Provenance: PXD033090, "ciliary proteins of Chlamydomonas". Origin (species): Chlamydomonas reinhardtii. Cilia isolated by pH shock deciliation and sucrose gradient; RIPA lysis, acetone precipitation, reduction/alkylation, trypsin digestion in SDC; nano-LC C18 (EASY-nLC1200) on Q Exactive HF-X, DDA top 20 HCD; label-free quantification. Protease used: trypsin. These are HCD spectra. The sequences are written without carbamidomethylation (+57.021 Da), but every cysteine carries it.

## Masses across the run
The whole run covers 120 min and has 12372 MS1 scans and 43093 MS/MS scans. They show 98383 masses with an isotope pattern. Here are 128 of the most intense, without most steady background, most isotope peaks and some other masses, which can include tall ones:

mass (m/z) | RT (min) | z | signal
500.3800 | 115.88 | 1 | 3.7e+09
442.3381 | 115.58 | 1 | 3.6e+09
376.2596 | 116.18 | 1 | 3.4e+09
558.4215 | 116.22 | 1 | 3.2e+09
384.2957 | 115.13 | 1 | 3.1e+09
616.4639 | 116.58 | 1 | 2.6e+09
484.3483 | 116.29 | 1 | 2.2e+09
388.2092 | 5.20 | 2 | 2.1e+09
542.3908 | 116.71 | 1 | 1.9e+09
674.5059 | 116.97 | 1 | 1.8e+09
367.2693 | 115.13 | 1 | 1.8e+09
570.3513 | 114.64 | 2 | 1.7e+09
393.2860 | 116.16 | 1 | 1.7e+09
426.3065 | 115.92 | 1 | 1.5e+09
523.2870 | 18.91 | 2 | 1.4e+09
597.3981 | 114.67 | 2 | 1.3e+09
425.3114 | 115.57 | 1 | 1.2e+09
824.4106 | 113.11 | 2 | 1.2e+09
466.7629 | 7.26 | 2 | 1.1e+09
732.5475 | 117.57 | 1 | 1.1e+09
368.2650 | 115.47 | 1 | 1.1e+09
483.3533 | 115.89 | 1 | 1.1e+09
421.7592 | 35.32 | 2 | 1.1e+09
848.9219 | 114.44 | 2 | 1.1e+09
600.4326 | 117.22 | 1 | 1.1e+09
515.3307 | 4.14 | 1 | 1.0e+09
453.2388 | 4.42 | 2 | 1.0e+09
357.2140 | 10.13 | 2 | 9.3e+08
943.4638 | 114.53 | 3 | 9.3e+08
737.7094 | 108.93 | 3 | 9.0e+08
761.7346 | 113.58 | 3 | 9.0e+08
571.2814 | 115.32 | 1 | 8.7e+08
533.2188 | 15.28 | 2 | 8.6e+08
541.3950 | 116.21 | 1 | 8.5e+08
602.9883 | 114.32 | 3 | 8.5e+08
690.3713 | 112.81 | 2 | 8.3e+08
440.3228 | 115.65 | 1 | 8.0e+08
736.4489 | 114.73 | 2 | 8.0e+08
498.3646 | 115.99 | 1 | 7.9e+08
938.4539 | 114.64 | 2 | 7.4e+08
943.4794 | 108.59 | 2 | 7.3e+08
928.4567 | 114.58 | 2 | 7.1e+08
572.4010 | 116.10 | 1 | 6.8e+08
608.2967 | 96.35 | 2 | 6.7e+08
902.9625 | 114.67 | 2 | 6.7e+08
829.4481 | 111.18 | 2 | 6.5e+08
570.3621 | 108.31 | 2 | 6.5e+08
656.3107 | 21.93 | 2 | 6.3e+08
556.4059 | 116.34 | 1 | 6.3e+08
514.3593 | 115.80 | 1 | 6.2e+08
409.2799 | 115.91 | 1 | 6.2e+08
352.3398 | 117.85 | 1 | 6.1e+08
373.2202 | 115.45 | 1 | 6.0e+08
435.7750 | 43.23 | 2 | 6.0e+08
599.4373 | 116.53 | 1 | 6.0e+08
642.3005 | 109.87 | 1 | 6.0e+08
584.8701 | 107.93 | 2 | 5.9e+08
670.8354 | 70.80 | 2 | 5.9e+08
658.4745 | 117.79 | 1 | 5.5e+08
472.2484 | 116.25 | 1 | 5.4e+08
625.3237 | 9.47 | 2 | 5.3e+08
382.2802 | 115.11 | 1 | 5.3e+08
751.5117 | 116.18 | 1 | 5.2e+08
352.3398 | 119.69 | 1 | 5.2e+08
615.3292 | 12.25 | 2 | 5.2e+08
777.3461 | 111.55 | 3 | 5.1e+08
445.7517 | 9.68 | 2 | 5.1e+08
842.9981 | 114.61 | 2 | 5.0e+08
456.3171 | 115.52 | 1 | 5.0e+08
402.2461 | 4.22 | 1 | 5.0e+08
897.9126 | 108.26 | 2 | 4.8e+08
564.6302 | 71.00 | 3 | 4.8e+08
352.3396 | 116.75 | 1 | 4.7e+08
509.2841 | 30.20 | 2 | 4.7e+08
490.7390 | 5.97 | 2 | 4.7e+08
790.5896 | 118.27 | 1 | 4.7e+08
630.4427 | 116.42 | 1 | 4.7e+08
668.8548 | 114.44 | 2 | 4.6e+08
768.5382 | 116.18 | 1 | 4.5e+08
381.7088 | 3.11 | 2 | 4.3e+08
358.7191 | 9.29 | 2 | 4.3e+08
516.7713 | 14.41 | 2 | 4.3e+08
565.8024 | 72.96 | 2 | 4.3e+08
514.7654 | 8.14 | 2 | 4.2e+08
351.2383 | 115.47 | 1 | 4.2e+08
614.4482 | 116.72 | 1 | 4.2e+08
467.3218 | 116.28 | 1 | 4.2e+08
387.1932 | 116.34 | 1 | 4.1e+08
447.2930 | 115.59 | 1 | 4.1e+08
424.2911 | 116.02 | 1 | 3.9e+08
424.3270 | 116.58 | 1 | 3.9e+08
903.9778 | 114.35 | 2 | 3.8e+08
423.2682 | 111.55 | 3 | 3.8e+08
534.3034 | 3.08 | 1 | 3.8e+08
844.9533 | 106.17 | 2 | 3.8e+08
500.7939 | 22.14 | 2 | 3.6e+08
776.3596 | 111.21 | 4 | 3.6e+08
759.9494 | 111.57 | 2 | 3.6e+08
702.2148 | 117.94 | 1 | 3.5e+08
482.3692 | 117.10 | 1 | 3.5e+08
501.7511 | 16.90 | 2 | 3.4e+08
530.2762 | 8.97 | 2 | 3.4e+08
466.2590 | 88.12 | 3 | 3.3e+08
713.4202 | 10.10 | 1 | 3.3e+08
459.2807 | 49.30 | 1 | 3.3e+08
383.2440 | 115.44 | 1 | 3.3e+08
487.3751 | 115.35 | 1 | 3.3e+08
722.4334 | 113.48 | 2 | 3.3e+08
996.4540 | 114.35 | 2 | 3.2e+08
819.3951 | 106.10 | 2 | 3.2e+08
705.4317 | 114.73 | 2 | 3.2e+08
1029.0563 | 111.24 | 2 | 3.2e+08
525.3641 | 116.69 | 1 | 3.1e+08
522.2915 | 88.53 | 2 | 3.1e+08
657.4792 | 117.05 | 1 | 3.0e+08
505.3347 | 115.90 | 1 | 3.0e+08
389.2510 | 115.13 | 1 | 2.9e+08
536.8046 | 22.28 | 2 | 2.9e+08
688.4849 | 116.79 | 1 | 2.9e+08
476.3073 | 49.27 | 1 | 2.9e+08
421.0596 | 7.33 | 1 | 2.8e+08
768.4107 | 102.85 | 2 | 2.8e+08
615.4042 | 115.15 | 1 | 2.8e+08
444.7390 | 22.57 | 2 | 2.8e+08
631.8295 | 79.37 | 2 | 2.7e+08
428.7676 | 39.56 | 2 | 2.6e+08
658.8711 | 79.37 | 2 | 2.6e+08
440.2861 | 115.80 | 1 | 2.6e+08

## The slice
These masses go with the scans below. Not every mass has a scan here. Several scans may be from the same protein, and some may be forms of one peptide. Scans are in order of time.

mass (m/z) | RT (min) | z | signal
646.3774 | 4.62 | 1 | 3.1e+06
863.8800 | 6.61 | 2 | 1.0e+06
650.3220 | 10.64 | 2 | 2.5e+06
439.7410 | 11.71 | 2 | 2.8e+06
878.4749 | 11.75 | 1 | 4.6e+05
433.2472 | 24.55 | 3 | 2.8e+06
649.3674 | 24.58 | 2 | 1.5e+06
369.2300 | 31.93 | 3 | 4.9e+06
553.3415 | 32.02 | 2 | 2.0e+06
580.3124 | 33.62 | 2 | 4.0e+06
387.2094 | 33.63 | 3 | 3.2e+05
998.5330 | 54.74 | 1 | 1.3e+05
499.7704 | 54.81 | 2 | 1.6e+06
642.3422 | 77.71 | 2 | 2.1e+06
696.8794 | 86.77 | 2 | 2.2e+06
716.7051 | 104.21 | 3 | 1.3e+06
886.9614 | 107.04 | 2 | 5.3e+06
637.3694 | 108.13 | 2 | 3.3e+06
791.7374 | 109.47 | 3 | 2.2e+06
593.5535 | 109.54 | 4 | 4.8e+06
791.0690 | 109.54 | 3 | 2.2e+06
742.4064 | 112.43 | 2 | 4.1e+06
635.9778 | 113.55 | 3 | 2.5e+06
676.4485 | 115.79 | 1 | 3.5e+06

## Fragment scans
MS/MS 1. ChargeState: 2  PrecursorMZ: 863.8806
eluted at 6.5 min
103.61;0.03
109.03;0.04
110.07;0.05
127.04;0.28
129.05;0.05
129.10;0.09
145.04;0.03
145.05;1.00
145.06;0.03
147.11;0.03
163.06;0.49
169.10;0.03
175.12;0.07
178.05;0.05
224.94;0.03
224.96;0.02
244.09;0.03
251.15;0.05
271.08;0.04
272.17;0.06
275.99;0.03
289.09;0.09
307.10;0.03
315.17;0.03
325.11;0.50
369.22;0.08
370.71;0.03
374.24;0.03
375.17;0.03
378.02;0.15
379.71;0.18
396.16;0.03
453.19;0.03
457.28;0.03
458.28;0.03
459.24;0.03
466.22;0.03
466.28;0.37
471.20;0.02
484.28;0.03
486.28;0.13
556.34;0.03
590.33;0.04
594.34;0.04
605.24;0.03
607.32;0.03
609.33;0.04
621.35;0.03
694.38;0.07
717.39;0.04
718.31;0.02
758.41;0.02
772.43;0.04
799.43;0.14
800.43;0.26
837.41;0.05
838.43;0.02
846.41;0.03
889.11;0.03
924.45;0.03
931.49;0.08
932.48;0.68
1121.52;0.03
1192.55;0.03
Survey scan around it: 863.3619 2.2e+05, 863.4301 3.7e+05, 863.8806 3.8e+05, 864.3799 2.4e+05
Fragment ions:
  175.12 y1 +R
  272.17 y2 +P
  369.22 y3 +P
  466.28 y4 +P
  594.34 y6 +GA
  837.41 y9 +GGE
  924.45 y10 +S
  471.20 b8
  396.16 b7-18
  453.19 b8-18
Ranking:
- AGGGGGGGANM[+15.9949]SGGEGAPPPR: 0.90

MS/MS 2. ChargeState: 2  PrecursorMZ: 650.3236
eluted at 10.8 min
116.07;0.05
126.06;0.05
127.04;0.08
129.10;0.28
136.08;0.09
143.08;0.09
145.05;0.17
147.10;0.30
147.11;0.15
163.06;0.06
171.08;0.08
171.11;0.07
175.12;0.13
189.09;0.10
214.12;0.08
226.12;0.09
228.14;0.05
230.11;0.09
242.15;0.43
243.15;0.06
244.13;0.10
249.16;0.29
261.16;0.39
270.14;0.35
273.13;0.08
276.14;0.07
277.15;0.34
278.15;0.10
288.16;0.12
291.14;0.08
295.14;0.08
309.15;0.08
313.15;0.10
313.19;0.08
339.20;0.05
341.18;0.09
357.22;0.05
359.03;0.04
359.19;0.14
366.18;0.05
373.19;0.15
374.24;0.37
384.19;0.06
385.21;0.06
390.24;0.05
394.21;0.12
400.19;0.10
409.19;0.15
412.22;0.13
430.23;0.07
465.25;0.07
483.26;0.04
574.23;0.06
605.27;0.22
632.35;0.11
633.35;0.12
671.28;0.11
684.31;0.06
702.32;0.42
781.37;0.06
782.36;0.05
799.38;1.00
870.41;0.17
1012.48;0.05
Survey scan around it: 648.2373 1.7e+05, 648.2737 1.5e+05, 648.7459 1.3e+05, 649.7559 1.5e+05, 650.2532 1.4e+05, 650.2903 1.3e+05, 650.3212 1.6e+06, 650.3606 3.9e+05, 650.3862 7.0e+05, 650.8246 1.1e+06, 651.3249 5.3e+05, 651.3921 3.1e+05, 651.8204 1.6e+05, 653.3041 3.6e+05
Fragment ions:
  147.11 y1 +K
  261.16 y2 +N
  605.27 y5 +PCS
  702.32 y6 +P
  799.38 y7 +P
  400.19 y7^2
  870.41 y8 +A
  1012.48 y10 +AA
  189.09 b2 +ST
  288.16 b3 +V
  359.19 b4 +A
  430.23 b5 +A
  129.10 y1-18
  244.13 y2-17
  684.31 y6-18
  781.37 y7-18
  171.08 b2-18
  270.14 b3-18
  341.18 b4-18
  412.22 b5-18
  483.26 b6-18
  143.08 int(AA)
  171.11 int(VA)
  214.12 int(AAA)
  242.15 int(VAA)
  313.19 int(VAAA)
Ranking:
- STVAAAPPPCSNK: 0.99

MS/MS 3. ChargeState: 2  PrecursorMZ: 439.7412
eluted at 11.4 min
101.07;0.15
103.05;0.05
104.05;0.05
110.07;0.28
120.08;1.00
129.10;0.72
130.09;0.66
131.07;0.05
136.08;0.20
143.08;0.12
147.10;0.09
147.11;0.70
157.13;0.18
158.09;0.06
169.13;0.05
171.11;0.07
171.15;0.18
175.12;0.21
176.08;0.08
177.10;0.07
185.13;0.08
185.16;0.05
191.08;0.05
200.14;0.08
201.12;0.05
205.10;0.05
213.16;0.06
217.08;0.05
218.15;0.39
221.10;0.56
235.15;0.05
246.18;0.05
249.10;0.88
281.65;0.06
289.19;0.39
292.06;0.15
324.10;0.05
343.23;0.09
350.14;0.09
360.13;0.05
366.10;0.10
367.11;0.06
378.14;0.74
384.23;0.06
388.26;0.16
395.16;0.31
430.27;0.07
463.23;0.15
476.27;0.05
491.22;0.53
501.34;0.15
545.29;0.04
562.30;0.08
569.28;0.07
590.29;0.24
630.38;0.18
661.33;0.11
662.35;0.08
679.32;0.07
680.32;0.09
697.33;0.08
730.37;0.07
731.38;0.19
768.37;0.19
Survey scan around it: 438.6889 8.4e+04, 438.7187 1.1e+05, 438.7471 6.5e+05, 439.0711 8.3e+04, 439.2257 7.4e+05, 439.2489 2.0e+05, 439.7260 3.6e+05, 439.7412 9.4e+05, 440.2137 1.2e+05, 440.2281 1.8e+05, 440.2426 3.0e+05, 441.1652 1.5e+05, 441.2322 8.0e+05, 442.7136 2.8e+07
Fragment ions:
  147.11 y1 +K
  218.15 y2 +A
  289.19 y3 +A
  388.26 y4 +V
  501.34 y5 +L
  630.38 y6 +E
  384.23 y7^2 +H
  249.10 b2 +[-17.0265]-QH
  378.14 b3 +E
  491.22 b4 +L
  590.29 b5 +V
  661.33 b6 +A
  129.10 y1-18
  130.09 y1-17
  200.14 y2-18
  201.12 y2-17
  360.13 b3-18
  221.10 a2
  350.14 a3
  463.23 a4
  562.30 a5
  143.08 int(AA)
  171.11 int(VA)
  185.16 int(LV-28)
  213.16 int(LV)
  101.07 immonium Q
  110.07 immonium H
Ranking:
- [-17.0265]-QHELVAAK: 0.99
Another precursor seems to contribute: FGQDSPVK [z=2] - b2 205.10, y2 246.18, y3 343.23, y4 430.27, y5 545.29, y7 730.37

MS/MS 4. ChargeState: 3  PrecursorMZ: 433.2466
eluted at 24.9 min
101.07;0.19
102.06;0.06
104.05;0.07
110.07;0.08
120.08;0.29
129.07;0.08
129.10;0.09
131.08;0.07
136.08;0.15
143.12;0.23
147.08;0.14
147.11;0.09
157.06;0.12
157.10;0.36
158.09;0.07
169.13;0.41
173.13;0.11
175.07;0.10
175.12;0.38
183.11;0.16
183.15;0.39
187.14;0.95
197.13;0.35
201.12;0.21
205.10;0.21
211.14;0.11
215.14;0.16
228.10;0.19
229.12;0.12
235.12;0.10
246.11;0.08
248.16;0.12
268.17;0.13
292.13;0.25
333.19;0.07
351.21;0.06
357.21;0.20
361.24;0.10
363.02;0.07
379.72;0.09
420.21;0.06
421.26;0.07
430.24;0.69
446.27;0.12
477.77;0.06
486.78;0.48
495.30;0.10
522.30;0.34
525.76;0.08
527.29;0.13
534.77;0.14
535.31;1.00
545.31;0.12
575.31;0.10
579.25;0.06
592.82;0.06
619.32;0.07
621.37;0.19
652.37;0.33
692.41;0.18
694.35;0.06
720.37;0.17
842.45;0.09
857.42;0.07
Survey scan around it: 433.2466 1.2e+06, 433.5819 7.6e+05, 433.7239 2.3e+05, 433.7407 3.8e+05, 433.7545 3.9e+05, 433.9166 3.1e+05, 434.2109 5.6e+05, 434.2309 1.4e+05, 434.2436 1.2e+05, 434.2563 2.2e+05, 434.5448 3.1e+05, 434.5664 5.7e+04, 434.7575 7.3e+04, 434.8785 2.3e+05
Fragment ions:
  175.12 y1 +R
  545.31 y5
  351.21 y6^2 +R
  379.72 y7^2 +G
  430.24 y8^2 +T
  486.78 y9^2 +L
  535.31 y10^2 +P
  357.21 y10^3
  592.82 y11^2 +D
  229.12 b2 +ID
  158.09 y1-17
  527.29 y5-18
  842.45 y8-17
  477.77 y9-18^2
  201.12 a2
Ranking:
- IDPLTGRPTTAR: 0.99

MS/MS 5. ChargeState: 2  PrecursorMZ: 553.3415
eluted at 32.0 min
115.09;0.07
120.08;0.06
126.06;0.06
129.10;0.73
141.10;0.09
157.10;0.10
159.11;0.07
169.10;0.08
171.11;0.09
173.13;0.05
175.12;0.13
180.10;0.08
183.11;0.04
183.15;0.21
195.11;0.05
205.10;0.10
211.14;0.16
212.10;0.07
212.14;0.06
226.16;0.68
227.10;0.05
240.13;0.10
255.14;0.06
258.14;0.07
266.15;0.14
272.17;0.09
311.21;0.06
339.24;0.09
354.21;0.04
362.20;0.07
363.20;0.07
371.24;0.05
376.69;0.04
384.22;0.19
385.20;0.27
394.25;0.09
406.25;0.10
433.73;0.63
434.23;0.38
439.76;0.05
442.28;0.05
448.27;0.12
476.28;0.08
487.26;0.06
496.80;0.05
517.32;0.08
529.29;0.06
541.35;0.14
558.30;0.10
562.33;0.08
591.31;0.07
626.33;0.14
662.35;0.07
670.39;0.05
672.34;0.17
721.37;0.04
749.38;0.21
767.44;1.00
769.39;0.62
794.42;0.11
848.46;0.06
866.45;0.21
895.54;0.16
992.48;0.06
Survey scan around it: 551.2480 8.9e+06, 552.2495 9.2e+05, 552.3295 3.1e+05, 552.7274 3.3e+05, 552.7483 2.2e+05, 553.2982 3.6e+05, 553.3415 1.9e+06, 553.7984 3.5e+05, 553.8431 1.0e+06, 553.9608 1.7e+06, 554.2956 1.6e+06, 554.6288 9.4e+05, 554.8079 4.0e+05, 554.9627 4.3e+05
Fragment ions:
  175.12 y1 +R
  371.24 y3 +PV
  442.28 y4 +A
  541.35 y5 +V
  670.39 y6 +E
  767.44 y7 +P
  384.22 y7^2
  895.54 y8 +K
  448.27 y8^2
  496.80 y9^2 +P
  211.14 b2 +LP
  339.24 b3 +K
  354.21 y3-17
  439.76 y8-17^2
  183.15 a2
Ranking:
- LPKPEVAPVR: 0.99
Another precursor seems to contribute: TMKPPAPAPPNASQPR [z=3] - y2 272.17, y4 487.26, y5 558.30, b6 626.33, y6 672.34, y7 769.39, b8 794.42, y8 866.45

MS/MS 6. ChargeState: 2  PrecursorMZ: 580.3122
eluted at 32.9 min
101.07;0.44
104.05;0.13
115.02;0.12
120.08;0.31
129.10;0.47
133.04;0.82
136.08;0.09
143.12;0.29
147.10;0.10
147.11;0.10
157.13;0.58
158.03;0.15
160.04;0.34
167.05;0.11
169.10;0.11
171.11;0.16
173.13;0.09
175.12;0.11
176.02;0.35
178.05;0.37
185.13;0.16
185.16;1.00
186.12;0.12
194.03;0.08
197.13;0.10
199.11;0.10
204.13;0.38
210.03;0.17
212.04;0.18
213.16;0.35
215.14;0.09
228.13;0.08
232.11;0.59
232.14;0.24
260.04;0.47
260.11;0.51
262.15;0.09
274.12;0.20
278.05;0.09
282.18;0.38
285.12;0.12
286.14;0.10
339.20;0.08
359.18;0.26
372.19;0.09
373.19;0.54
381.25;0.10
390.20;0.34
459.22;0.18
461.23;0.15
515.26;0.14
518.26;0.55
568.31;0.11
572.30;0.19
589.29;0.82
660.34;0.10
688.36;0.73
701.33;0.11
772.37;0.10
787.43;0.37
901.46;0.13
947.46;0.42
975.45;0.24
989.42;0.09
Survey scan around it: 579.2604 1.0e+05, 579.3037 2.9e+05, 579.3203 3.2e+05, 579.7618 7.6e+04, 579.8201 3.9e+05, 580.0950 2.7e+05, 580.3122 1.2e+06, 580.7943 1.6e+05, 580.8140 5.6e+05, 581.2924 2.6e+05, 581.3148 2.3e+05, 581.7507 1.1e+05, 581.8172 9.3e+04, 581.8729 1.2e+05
Fragment ions:
  147.11 y1 +K
  204.13 y2 +G
  390.20 y4 +GE
  461.23 y5 +A
  518.26 y6 +G
  589.29 y7 +A
  688.36 y8 +V
  787.43 y9 +V
  947.46 y10 +C
  213.16 b2 +VL
  373.19 b3 +C
  129.10 y1-18
  186.12 y2-18
  372.19 y4-18
  185.16 a2
  228.13 int(VAG)
  359.18 int(CVV)
  133.04 immonium C(cam)
Ranking:
- VLCVVAGAGEGK: 0.99

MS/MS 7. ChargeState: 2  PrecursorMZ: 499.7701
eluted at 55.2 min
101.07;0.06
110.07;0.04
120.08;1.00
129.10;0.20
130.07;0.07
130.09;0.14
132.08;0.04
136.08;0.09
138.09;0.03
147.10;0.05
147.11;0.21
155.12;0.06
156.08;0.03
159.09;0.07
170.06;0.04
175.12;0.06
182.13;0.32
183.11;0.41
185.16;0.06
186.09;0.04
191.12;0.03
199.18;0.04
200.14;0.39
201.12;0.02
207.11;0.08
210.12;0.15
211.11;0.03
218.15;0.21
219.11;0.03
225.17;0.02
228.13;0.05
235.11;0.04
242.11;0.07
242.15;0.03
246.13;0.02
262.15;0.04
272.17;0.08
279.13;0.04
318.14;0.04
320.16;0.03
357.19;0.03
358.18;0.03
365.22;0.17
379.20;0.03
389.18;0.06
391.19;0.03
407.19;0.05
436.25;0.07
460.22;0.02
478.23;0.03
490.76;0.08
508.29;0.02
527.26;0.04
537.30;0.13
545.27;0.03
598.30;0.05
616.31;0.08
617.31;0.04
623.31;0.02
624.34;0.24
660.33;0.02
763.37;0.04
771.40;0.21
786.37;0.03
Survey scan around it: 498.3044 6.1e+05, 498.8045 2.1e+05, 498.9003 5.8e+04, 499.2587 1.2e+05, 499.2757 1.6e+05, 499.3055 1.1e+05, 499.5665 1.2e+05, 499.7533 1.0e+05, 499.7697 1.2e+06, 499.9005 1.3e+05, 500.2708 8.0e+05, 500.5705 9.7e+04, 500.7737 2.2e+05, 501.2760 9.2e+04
Fragment ions:
  147.11 y1 +K
  218.15 y2 +A
  365.22 y3 +F
  436.25 y4 +A
  537.30 y5 +T
  624.34 y6 +S
  771.40 y7 +F
  228.13 b2 +QV
  129.10 y1-18
  130.09 y1-17
  201.12 y2-17
  210.12 b2-18
  211.11 b2-17
  357.19 b3-18
  358.18 b3-17
  545.27 b5-18
  616.31 b6-18
  763.37 b7-18
  101.07 a1
  200.14 a2
  490.76 p-18^2
  191.12 int(AF-28)
  207.11 int(FS-28)
  219.11 int(AF)
  235.11 int(FS)
  320.16 int(TAF)
  391.19 int(TAFA)
  407.19 int(FSTA)
  120.08 immonium F
Ranking:
- QVFSTAFAK: 0.99

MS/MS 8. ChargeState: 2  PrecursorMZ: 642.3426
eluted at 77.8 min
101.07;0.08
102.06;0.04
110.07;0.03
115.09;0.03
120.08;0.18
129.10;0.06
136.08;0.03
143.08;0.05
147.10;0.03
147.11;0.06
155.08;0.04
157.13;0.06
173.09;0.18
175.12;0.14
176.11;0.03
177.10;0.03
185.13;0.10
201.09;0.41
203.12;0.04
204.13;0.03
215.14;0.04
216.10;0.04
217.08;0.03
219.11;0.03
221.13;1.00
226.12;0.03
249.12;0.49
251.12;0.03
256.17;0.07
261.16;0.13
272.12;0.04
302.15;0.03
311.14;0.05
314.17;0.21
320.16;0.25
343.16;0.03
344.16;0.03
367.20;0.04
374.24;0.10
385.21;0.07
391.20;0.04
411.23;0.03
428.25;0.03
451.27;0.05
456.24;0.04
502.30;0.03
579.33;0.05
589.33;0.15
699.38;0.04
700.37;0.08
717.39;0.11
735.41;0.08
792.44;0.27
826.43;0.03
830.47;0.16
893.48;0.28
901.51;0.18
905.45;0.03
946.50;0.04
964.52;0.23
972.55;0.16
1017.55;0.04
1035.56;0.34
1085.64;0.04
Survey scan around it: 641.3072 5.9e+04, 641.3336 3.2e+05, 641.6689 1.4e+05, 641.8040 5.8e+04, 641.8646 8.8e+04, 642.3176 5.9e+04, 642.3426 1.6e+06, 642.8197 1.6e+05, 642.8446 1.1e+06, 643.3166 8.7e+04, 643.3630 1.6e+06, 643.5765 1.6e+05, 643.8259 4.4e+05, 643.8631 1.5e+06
Fragment ions:
  175.12 y1 +R
  451.27 y3 +YL
  579.33 y4 +Q
  735.41 y6 +GV
  792.44 y7 +G
  893.48 y8 +T
  964.52 y9 +A
  1035.56 y10 +A
  249.12 b2 +TF
  320.16 b3 +A
  391.20 b4 +A
  1017.55 y10-18
  302.15 b3-18
  221.13 a2
  115.09 int(AA-28)
  143.08 int(AA)
  155.08 int(AT-18)
  173.09 int(AT)
  216.10 int(TGG)
  219.11 int(FA)
  101.07 immonium Q
  120.08 immonium F
  136.08 immonium Y
Ranking:
- TFAATGGVQYLR: 0.99

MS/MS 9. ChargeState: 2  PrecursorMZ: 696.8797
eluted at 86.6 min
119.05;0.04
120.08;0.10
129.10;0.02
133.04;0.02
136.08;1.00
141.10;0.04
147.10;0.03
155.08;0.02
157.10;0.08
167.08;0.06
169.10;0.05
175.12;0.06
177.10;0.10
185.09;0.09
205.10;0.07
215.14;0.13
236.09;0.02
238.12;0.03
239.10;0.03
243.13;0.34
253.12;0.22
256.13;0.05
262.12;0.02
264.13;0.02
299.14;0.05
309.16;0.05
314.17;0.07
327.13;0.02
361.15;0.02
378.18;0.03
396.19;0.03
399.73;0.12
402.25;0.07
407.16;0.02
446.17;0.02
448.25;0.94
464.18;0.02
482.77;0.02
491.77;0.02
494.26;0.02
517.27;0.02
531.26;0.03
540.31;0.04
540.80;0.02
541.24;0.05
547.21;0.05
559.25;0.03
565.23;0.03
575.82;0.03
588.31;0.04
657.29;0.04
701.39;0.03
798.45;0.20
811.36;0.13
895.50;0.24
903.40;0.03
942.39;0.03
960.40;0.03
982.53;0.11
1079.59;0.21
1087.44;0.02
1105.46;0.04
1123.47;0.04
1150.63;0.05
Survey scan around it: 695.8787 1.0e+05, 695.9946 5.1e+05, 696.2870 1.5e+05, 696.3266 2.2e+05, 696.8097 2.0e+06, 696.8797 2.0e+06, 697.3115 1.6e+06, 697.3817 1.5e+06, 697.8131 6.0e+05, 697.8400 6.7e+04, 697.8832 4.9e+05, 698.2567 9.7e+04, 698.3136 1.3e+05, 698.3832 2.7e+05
Fragment ions:
  175.12 y1 +R
  402.25 y3 +VQ
  517.27 y4 +D
  588.31 y5 +A
  701.39 y6 +L
  798.45 y7 +P
  399.73 y7^2
  895.50 y8 +P
  448.25 y8^2
  982.53 y9 +S
  491.77 y9^2
  1079.59 y10 +P
  1150.63 y11 +A
  575.82 y11^2
  243.13 b2 +LE
  314.17 b3 +A
  482.77 y9-18^2
  215.14 a2
  141.10 int(AP-28)
  157.10 int(PS-28)
  167.08 int(PS-18)
  169.10 int(AP)
  185.09 int(PS)
  238.12 int(APS-18)
  256.13 int(APS)
  494.26 int(PPLAD)
Ranking:
- LEAPSPPLADVQR: 0.99

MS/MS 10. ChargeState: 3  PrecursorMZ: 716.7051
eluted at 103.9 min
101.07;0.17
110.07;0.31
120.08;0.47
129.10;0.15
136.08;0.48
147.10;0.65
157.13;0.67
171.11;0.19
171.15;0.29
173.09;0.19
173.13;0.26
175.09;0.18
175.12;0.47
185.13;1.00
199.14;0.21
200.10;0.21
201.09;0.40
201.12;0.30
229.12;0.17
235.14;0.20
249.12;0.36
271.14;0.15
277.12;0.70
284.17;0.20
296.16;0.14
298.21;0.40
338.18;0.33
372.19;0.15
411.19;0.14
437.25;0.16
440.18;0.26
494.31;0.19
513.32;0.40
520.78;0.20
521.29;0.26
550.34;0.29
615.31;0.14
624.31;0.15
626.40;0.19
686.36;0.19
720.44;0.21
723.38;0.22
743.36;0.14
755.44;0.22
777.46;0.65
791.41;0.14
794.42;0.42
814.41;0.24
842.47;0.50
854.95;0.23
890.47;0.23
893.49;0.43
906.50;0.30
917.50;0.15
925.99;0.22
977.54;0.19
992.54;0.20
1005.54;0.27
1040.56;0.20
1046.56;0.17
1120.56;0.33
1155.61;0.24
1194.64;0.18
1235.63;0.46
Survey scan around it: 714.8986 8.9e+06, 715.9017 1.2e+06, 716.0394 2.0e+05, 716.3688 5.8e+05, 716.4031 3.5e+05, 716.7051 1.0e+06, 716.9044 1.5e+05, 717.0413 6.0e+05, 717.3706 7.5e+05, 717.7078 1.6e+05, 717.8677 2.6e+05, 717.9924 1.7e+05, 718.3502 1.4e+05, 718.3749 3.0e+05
Fragment ions:
  175.12 y1 +R
  338.18 y2 +Y
  437.25 y3 +V
  550.34 y4 +L
  720.44 y6 +GI
  777.46 y7 +G
  906.50 y8 +E
  977.54 y9 +A
  1235.63 y13
  201.12 b2 +VT
  615.31 b8
  743.36 b9 +Q
  814.41 b10 +A
  1046.56 y10-18
  794.42 y17-17^2
  173.13 a2
  271.14 int(AAQ)
  101.07 immonium Q
  136.08 immonium Y
Ranking:
- VTGGSAAAQAVGGGSAEGGILVYR: 0.99
Another precursor seems to contribute: EALDYSELPIQR [z=2] - b2 201.09, y4 513.32, y5 626.40, y6 755.44, y7 842.47, y8 1005.54, y9 1120.56

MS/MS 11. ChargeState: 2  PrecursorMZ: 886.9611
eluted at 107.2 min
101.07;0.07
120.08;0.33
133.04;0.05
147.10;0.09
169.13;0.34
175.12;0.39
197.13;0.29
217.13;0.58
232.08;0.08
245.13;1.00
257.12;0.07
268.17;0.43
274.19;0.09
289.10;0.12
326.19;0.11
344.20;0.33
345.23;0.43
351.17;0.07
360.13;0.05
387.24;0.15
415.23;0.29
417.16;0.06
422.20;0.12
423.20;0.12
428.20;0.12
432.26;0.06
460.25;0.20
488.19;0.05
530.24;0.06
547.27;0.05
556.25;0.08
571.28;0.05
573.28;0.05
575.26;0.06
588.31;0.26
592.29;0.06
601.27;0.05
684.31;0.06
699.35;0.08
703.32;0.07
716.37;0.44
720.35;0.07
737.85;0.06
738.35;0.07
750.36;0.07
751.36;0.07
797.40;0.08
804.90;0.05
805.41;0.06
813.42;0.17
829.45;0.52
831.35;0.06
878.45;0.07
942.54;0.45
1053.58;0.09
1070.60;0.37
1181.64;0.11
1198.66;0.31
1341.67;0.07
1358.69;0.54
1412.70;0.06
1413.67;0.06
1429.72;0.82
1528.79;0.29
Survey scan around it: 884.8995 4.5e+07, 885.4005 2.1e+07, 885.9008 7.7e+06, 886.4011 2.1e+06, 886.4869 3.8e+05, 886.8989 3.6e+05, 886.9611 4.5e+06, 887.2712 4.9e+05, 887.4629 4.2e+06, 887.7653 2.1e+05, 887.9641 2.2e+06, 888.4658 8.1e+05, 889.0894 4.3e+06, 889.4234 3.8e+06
Fragment ions:
  175.12 y1 +R
  274.19 y2 +V
  345.23 y3 +A
  460.25 y4 +D
  588.31 y5 +Q
  716.37 y6 +Q
  829.45 y7 +L
  942.54 y8 +L
  1070.60 y9 +Q
  1198.66 y10 +Q
  1358.69 y11 +C
  1429.72 y12 +A
  1528.79 y13 +V
  813.42 y14^2 +P
  245.13 b2 +FP
  344.20 b3 +V
  415.23 b4 +A
  575.26 b5 +C
  703.32 b6 +Q
  571.28 y5-17
  699.35 y6-17
  1053.58 y9-17
  1181.64 y10-17
  1341.67 y11-17
  1412.70 y12-17
  326.19 b3-18
  217.13 a2
  387.24 a4
  547.27 a5
  878.45 p-17^2
  169.13 int(PV-28)
  197.13 int(PV)
  232.08 int(AC)
  257.12 int(QQ)
  268.17 int(PVA)
  289.10 int(CQ)
  360.13 int(ACQ)
  417.16 int(CQQ)
  428.20 int(PVAC)
  488.19 int(ACQQ)
  530.24 int(CQQL)
  556.25 int(PVACQ)
  684.31 int(PVACQQ)
  101.07 immonium Q
  120.08 immonium F
  133.04 immonium C(cam)
Ranking:
- FPVACQQLLQQDAVR: 0.99

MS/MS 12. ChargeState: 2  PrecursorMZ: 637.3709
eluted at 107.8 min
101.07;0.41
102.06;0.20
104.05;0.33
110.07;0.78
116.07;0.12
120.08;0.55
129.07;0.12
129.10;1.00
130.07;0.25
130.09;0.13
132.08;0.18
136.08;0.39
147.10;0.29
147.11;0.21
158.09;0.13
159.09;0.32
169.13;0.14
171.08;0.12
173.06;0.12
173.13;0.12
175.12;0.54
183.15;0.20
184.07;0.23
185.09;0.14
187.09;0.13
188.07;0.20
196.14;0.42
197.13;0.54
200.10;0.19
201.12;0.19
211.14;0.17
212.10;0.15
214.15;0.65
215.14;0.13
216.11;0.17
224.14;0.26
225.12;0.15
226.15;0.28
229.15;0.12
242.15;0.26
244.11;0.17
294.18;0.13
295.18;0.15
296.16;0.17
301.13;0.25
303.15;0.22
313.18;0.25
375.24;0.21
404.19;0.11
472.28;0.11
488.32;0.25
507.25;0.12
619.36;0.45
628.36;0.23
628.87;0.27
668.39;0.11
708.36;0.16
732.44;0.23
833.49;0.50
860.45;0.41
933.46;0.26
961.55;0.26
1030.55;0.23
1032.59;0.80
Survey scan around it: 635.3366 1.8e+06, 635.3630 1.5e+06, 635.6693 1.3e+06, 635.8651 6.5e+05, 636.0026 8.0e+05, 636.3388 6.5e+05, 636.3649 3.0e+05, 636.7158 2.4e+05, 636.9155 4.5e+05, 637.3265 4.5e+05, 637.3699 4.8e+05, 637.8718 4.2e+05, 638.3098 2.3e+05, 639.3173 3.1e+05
Fragment ions:
  175.12 y1 +R
  375.24 y3 +TV
  488.32 y4 +L
  619.36 y5 +M
  732.44 y6 +L
  833.49 y7 +T
  961.55 y8 +Q
  1032.59 y9 +A
  242.15 b2 +QL
  313.18 b3 +A
  158.09 y1-17
  472.28 y8-18^2
  224.14 b2-18
  225.12 b2-17
  295.18 b3-18
  296.16 b3-17
  101.07 a1
  214.15 a2
  628.36 p-18^2
  104.05 immonium M
  628.87 p-18^2 isotope
Ranking:
- QLAQTLMLTVR: 0.99

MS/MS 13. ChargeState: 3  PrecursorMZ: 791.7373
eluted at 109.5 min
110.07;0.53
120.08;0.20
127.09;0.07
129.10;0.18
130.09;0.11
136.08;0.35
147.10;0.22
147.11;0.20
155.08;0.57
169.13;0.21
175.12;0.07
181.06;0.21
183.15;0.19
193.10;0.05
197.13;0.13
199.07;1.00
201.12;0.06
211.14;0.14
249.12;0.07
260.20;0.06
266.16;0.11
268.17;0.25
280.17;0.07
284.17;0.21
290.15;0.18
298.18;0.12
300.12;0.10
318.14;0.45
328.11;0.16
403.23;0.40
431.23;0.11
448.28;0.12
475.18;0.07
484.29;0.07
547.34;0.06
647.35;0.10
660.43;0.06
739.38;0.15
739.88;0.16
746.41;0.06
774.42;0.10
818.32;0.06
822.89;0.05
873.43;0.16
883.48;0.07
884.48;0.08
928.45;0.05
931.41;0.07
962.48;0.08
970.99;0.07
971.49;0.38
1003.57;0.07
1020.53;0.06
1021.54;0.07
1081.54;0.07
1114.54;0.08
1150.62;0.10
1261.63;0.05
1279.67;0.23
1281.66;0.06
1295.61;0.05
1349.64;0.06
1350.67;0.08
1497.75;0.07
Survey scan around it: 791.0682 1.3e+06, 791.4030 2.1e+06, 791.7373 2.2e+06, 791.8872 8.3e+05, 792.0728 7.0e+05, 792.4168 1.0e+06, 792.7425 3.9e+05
Fragment ions:
  147.11 y1 +K
  284.17 y2 +H
  484.29 y4 +SL
  647.35 y5 +Y
  746.41 y6 +V
  883.48 y7 +H
  1020.53 y8 +H
  1349.64 y11 +AEE
  970.99 y16^2
  211.14 b2 +LP
  268.17 b3 +G
  431.23 b4 +Y
  129.10 y1-18
  130.09 y1-17
  266.16 y2-18
  739.88 y12-18^2
  962.48 y16-17^2
  183.15 a2
  403.23 a4
  280.17 int(PVT-18)
  298.18 int(PVT)
  318.14 int(PGY)
  110.07 immonium H
  120.08 immonium F
  136.08 immonium Y
  884.48 y7 isotope
  971.49 y16^2 isotope
  1021.54 y8 isotope
Ranking:
- LPGYPVTFFAEEHHVYSLHK as its M+2 isotope: 0.99

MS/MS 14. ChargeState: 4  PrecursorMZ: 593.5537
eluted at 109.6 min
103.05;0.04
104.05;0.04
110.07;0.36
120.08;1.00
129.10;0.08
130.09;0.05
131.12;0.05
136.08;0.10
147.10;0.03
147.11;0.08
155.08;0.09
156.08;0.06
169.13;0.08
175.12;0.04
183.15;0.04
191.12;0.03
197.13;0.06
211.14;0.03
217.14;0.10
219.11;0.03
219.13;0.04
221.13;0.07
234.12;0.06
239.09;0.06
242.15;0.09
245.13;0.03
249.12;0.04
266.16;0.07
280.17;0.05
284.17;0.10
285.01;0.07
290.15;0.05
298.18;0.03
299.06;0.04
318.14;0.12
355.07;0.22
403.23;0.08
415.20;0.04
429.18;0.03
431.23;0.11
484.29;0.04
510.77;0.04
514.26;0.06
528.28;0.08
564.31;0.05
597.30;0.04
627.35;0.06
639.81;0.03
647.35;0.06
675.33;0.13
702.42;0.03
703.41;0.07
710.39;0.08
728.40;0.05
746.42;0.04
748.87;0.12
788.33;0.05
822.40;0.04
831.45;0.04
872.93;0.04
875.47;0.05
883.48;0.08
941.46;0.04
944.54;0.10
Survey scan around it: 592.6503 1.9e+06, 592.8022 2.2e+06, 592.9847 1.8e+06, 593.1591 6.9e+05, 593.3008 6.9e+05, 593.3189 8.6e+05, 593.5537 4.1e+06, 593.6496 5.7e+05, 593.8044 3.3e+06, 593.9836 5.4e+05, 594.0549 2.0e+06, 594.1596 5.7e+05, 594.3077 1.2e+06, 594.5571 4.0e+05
Fragment ions:
  147.11 y1 +K
  284.17 y2 +H
  484.29 y4 +SL
  647.35 y5 +Y
  746.42 y6 +V
  883.48 y7 +H
  510.77 y8^2 +H
  639.81 y10^2 +EE
  675.33 y11^2 +A
  748.87 y12^2 +F
  822.40 y13^2 +F
  872.93 y14^2 +T
  211.14 b2 +LP
  431.23 b4 +GY
  528.28 b5 +P
  627.35 b6 +V
  728.40 b7 +T
  875.47 b8 +F
  129.10 y1-18
  130.09 y1-17
  266.16 y2-18
  710.39 b7-18
  183.15 a2
  403.23 a4
  155.08 int(PG)
  169.13 int(PV-28)
  191.12 int(FA-28)
  197.13 int(PV)
  219.11 int(FA)
  221.13 int(TF-28)
  249.12 int(TF)
  280.17 int(PVT-18)
  298.18 int(PVT)
  318.14 int(PGY)
  415.20 int(PGYP)
  514.26 int(PGYPV)
  110.07 immonium H
  120.08 immonium F
  136.08 immonium Y
Ranking:
- LPGYPVTFFAEEHHVYSLHK: 0.99

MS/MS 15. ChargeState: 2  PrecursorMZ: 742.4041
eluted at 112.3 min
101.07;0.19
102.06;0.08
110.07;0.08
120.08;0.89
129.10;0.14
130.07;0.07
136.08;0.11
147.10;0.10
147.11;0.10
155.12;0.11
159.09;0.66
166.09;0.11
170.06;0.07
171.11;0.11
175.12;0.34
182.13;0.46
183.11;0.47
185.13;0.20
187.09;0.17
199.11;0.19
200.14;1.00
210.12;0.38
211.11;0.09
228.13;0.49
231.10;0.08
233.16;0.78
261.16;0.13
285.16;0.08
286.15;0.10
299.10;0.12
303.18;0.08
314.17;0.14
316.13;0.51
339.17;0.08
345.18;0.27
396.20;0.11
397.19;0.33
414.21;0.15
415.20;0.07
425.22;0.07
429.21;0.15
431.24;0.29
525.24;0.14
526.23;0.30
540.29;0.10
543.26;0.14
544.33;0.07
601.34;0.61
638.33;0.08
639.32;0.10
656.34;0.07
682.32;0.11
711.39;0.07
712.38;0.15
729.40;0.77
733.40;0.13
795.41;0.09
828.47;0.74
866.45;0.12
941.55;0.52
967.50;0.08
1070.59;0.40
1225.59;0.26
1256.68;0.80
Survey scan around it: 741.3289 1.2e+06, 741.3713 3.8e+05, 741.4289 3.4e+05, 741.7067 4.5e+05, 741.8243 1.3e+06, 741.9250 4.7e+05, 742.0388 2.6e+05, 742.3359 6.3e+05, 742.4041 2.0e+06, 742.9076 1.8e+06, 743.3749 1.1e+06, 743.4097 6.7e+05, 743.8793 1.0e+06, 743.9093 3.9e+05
Fragment ions:
  175.12 y1 +R
  303.18 y2 +Q
  431.24 y4 +GA
  601.34 y6 +GL
  729.40 y7 +Q
  828.47 y8 +V
  941.55 y9 +L
  1070.59 y10 +E
  1256.68 y11 +W
  228.13 b2 +QV
  414.21 b3 +W
  543.26 b4 +E
  656.34 b5 +L
  286.15 y2-17
  712.38 y7-17
  210.12 b2-18
  211.11 b2-17
  396.20 b3-18
  397.19 b3-17
  525.24 b4-18
  526.23 b4-17
  638.33 b5-18
  639.32 b5-17
  101.07 a1
  200.14 a2
  733.40 p-18^2
  171.11 int(GL)
  285.16 int(VQG)
  316.13 int(WE)
  415.20 int(VWE)
  429.21 int(WEL)
  102.06 immonium E
  159.09 immonium W
Ranking:
- QVWELVQGLGAQR: 0.99

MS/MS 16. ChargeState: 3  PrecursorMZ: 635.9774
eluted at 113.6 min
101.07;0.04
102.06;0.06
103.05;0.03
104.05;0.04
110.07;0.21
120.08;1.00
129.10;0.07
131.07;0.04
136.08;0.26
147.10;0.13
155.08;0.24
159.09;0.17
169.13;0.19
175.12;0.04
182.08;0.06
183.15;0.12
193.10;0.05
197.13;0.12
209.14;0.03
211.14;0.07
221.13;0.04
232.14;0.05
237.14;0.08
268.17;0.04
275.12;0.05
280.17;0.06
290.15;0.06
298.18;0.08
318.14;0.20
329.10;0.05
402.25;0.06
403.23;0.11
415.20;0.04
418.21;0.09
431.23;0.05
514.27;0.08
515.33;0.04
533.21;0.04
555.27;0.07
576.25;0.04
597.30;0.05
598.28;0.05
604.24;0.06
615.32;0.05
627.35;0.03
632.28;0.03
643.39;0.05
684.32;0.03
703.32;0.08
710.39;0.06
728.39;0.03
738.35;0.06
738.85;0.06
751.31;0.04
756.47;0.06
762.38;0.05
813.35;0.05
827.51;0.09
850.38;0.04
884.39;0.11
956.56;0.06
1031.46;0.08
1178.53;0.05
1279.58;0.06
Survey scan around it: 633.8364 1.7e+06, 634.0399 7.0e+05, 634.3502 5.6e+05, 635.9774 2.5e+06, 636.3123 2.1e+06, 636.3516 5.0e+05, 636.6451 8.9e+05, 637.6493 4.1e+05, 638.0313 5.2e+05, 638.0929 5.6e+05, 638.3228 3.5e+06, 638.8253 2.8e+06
Against scan 14, the neutral mass is about 465.28 Da lighter. The peaks in common include that scan's b2, b4 and b6. Shifted by that mass: that scan's y5 to 182.08 (y1 here), y7 to 418.21 (y3 here).
Fragment ions:
  182.08 y1 +Y
  418.21 y3 +HV
  555.27 y4 +H
  684.32 y5 +E
  813.35 y6 +E
  884.39 y7 +A
  1031.46 y8 +F
  1178.53 y9 +F
  1279.58 y10 +T
  738.35 y12^2 +PV
  598.28 y15^3 +PGY
  211.14 b2 +LP
  268.17 b3 +G
  431.23 b4 +Y
  627.35 b6 +PV
  710.39 b7-18
  183.15 a2
  403.23 a4
  155.08 int(PG)
  169.13 int(PV-28)
  197.13 int(PV)
  209.14 int(HV-28)
  237.14 int(HV)
  275.12 int(HH)
  280.17 int(PVT-18)
  298.18 int(PVT)
  318.14 int(PGY)
  415.20 int(PGYP)
  514.27 int(PGYPV)
  533.21 int(EEHH)
  102.06 immonium E
  110.07 immonium H
  120.08 immonium F
  136.08 immonium Y
  738.85 y12^2 isotope
Ranking:
- LPGYPVTFFAEEHHVY: 0.99

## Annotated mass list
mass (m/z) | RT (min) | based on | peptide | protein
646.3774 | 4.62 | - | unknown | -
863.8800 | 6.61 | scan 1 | AGGGGGGGANM[+15.9949]SGGEGAPPPR | Nephrocystin 3-like N-terminal domain-containing protein (A0A2K3E799)
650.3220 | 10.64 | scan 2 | STVAAAPPPCSNK | Nephrocystin 3-like N-terminal domain-containing protein (A0A2K3E799)
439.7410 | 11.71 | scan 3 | [-17.0265]-QHELVAAK | Nephrocystin 3-like N-terminal domain-containing protein (A0A2K3E799)
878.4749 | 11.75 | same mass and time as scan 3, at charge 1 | [-17.0265]-QHELVAAK | Nephrocystin 3-like N-terminal domain-containing protein (A0A2K3E799)
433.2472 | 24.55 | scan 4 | IDPLTGRPTTAR | Nephrocystin 3-like N-terminal domain-containing protein (A0A2K3E799)
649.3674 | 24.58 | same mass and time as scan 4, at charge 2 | IDPLTGRPTTAR | Nephrocystin 3-like N-terminal domain-containing protein (A0A2K3E799)
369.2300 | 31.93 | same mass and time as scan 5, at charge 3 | LPKPEVAPVR | Nephrocystin 3-like N-terminal domain-containing protein (A0A2K3E799)
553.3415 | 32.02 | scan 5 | LPKPEVAPVR | Nephrocystin 3-like N-terminal domain-containing protein (A0A2K3E799)
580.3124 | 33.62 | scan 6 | VLCVVAGAGEGK | Nephrocystin 3-like N-terminal domain-containing protein (A0A2K3E799)
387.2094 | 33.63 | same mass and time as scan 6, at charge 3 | VLCVVAGAGEGK | Nephrocystin 3-like N-terminal domain-containing protein (A0A2K3E799)
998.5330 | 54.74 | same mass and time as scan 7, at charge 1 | QVFSTAFAK | Nephrocystin 3-like N-terminal domain-containing protein (A0A2K3E799)
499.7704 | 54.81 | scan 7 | QVFSTAFAK | Nephrocystin 3-like N-terminal domain-containing protein (A0A2K3E799)
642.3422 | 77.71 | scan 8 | TFAATGGVQYLR | Nephrocystin 3-like N-terminal domain-containing protein (A0A2K3E799)
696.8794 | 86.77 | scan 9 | LEAPSPPLADVQR | Nephrocystin 3-like N-terminal domain-containing protein (A0A2K3E799)
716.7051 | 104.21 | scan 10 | VTGGSAAAQAVGGGSAEGGILVYR | Nephrocystin 3-like N-terminal domain-containing protein (A0A2K3E799)
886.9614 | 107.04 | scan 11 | FPVACQQLLQQDAVR | Nephrocystin 3-like N-terminal domain-containing protein (A0A2K3E799)
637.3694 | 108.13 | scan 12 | QLAQTLMLTVR | Nephrocystin 3-like N-terminal domain-containing protein (A0A2K3E799)
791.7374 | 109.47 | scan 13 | LPGYPVTFFAEEHHVYSLHK as its M+2 isotope | Nephrocystin 3-like N-terminal domain-containing protein (A0A2K3E799)
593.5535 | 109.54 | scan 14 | LPGYPVTFFAEEHHVYSLHK | Nephrocystin 3-like N-terminal domain-containing protein (A0A2K3E799)
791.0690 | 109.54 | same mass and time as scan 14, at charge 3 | LPGYPVTFFAEEHHVYSLHK | Nephrocystin 3-like N-terminal domain-containing protein (A0A2K3E799)
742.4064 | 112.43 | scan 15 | QVWELVQGLGAQR | Nephrocystin 3-like N-terminal domain-containing protein (A0A2K3E799)
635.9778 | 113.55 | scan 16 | LPGYPVTFFAEEHHVY | Nephrocystin 3-like N-terminal domain-containing protein (A0A2K3E799)
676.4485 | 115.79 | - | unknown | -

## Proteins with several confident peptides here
- Scans 1, 2, 3, 4, 5, 6, 7, 8, 9, 10, 11, 12, 13, 14, 15 and 16: 15 peptides of Nephrocystin 3-like N-terminal domain-containing protein (CHLRE_01g039500v5, A0A2K3E799). These scans cover residues 333-344, 395-409, 465-476, 482-494, 532-543, 550-573, 603-621, 651-670, 695-705, 760-772, 778-785 and 823-856 of its 1481 residues.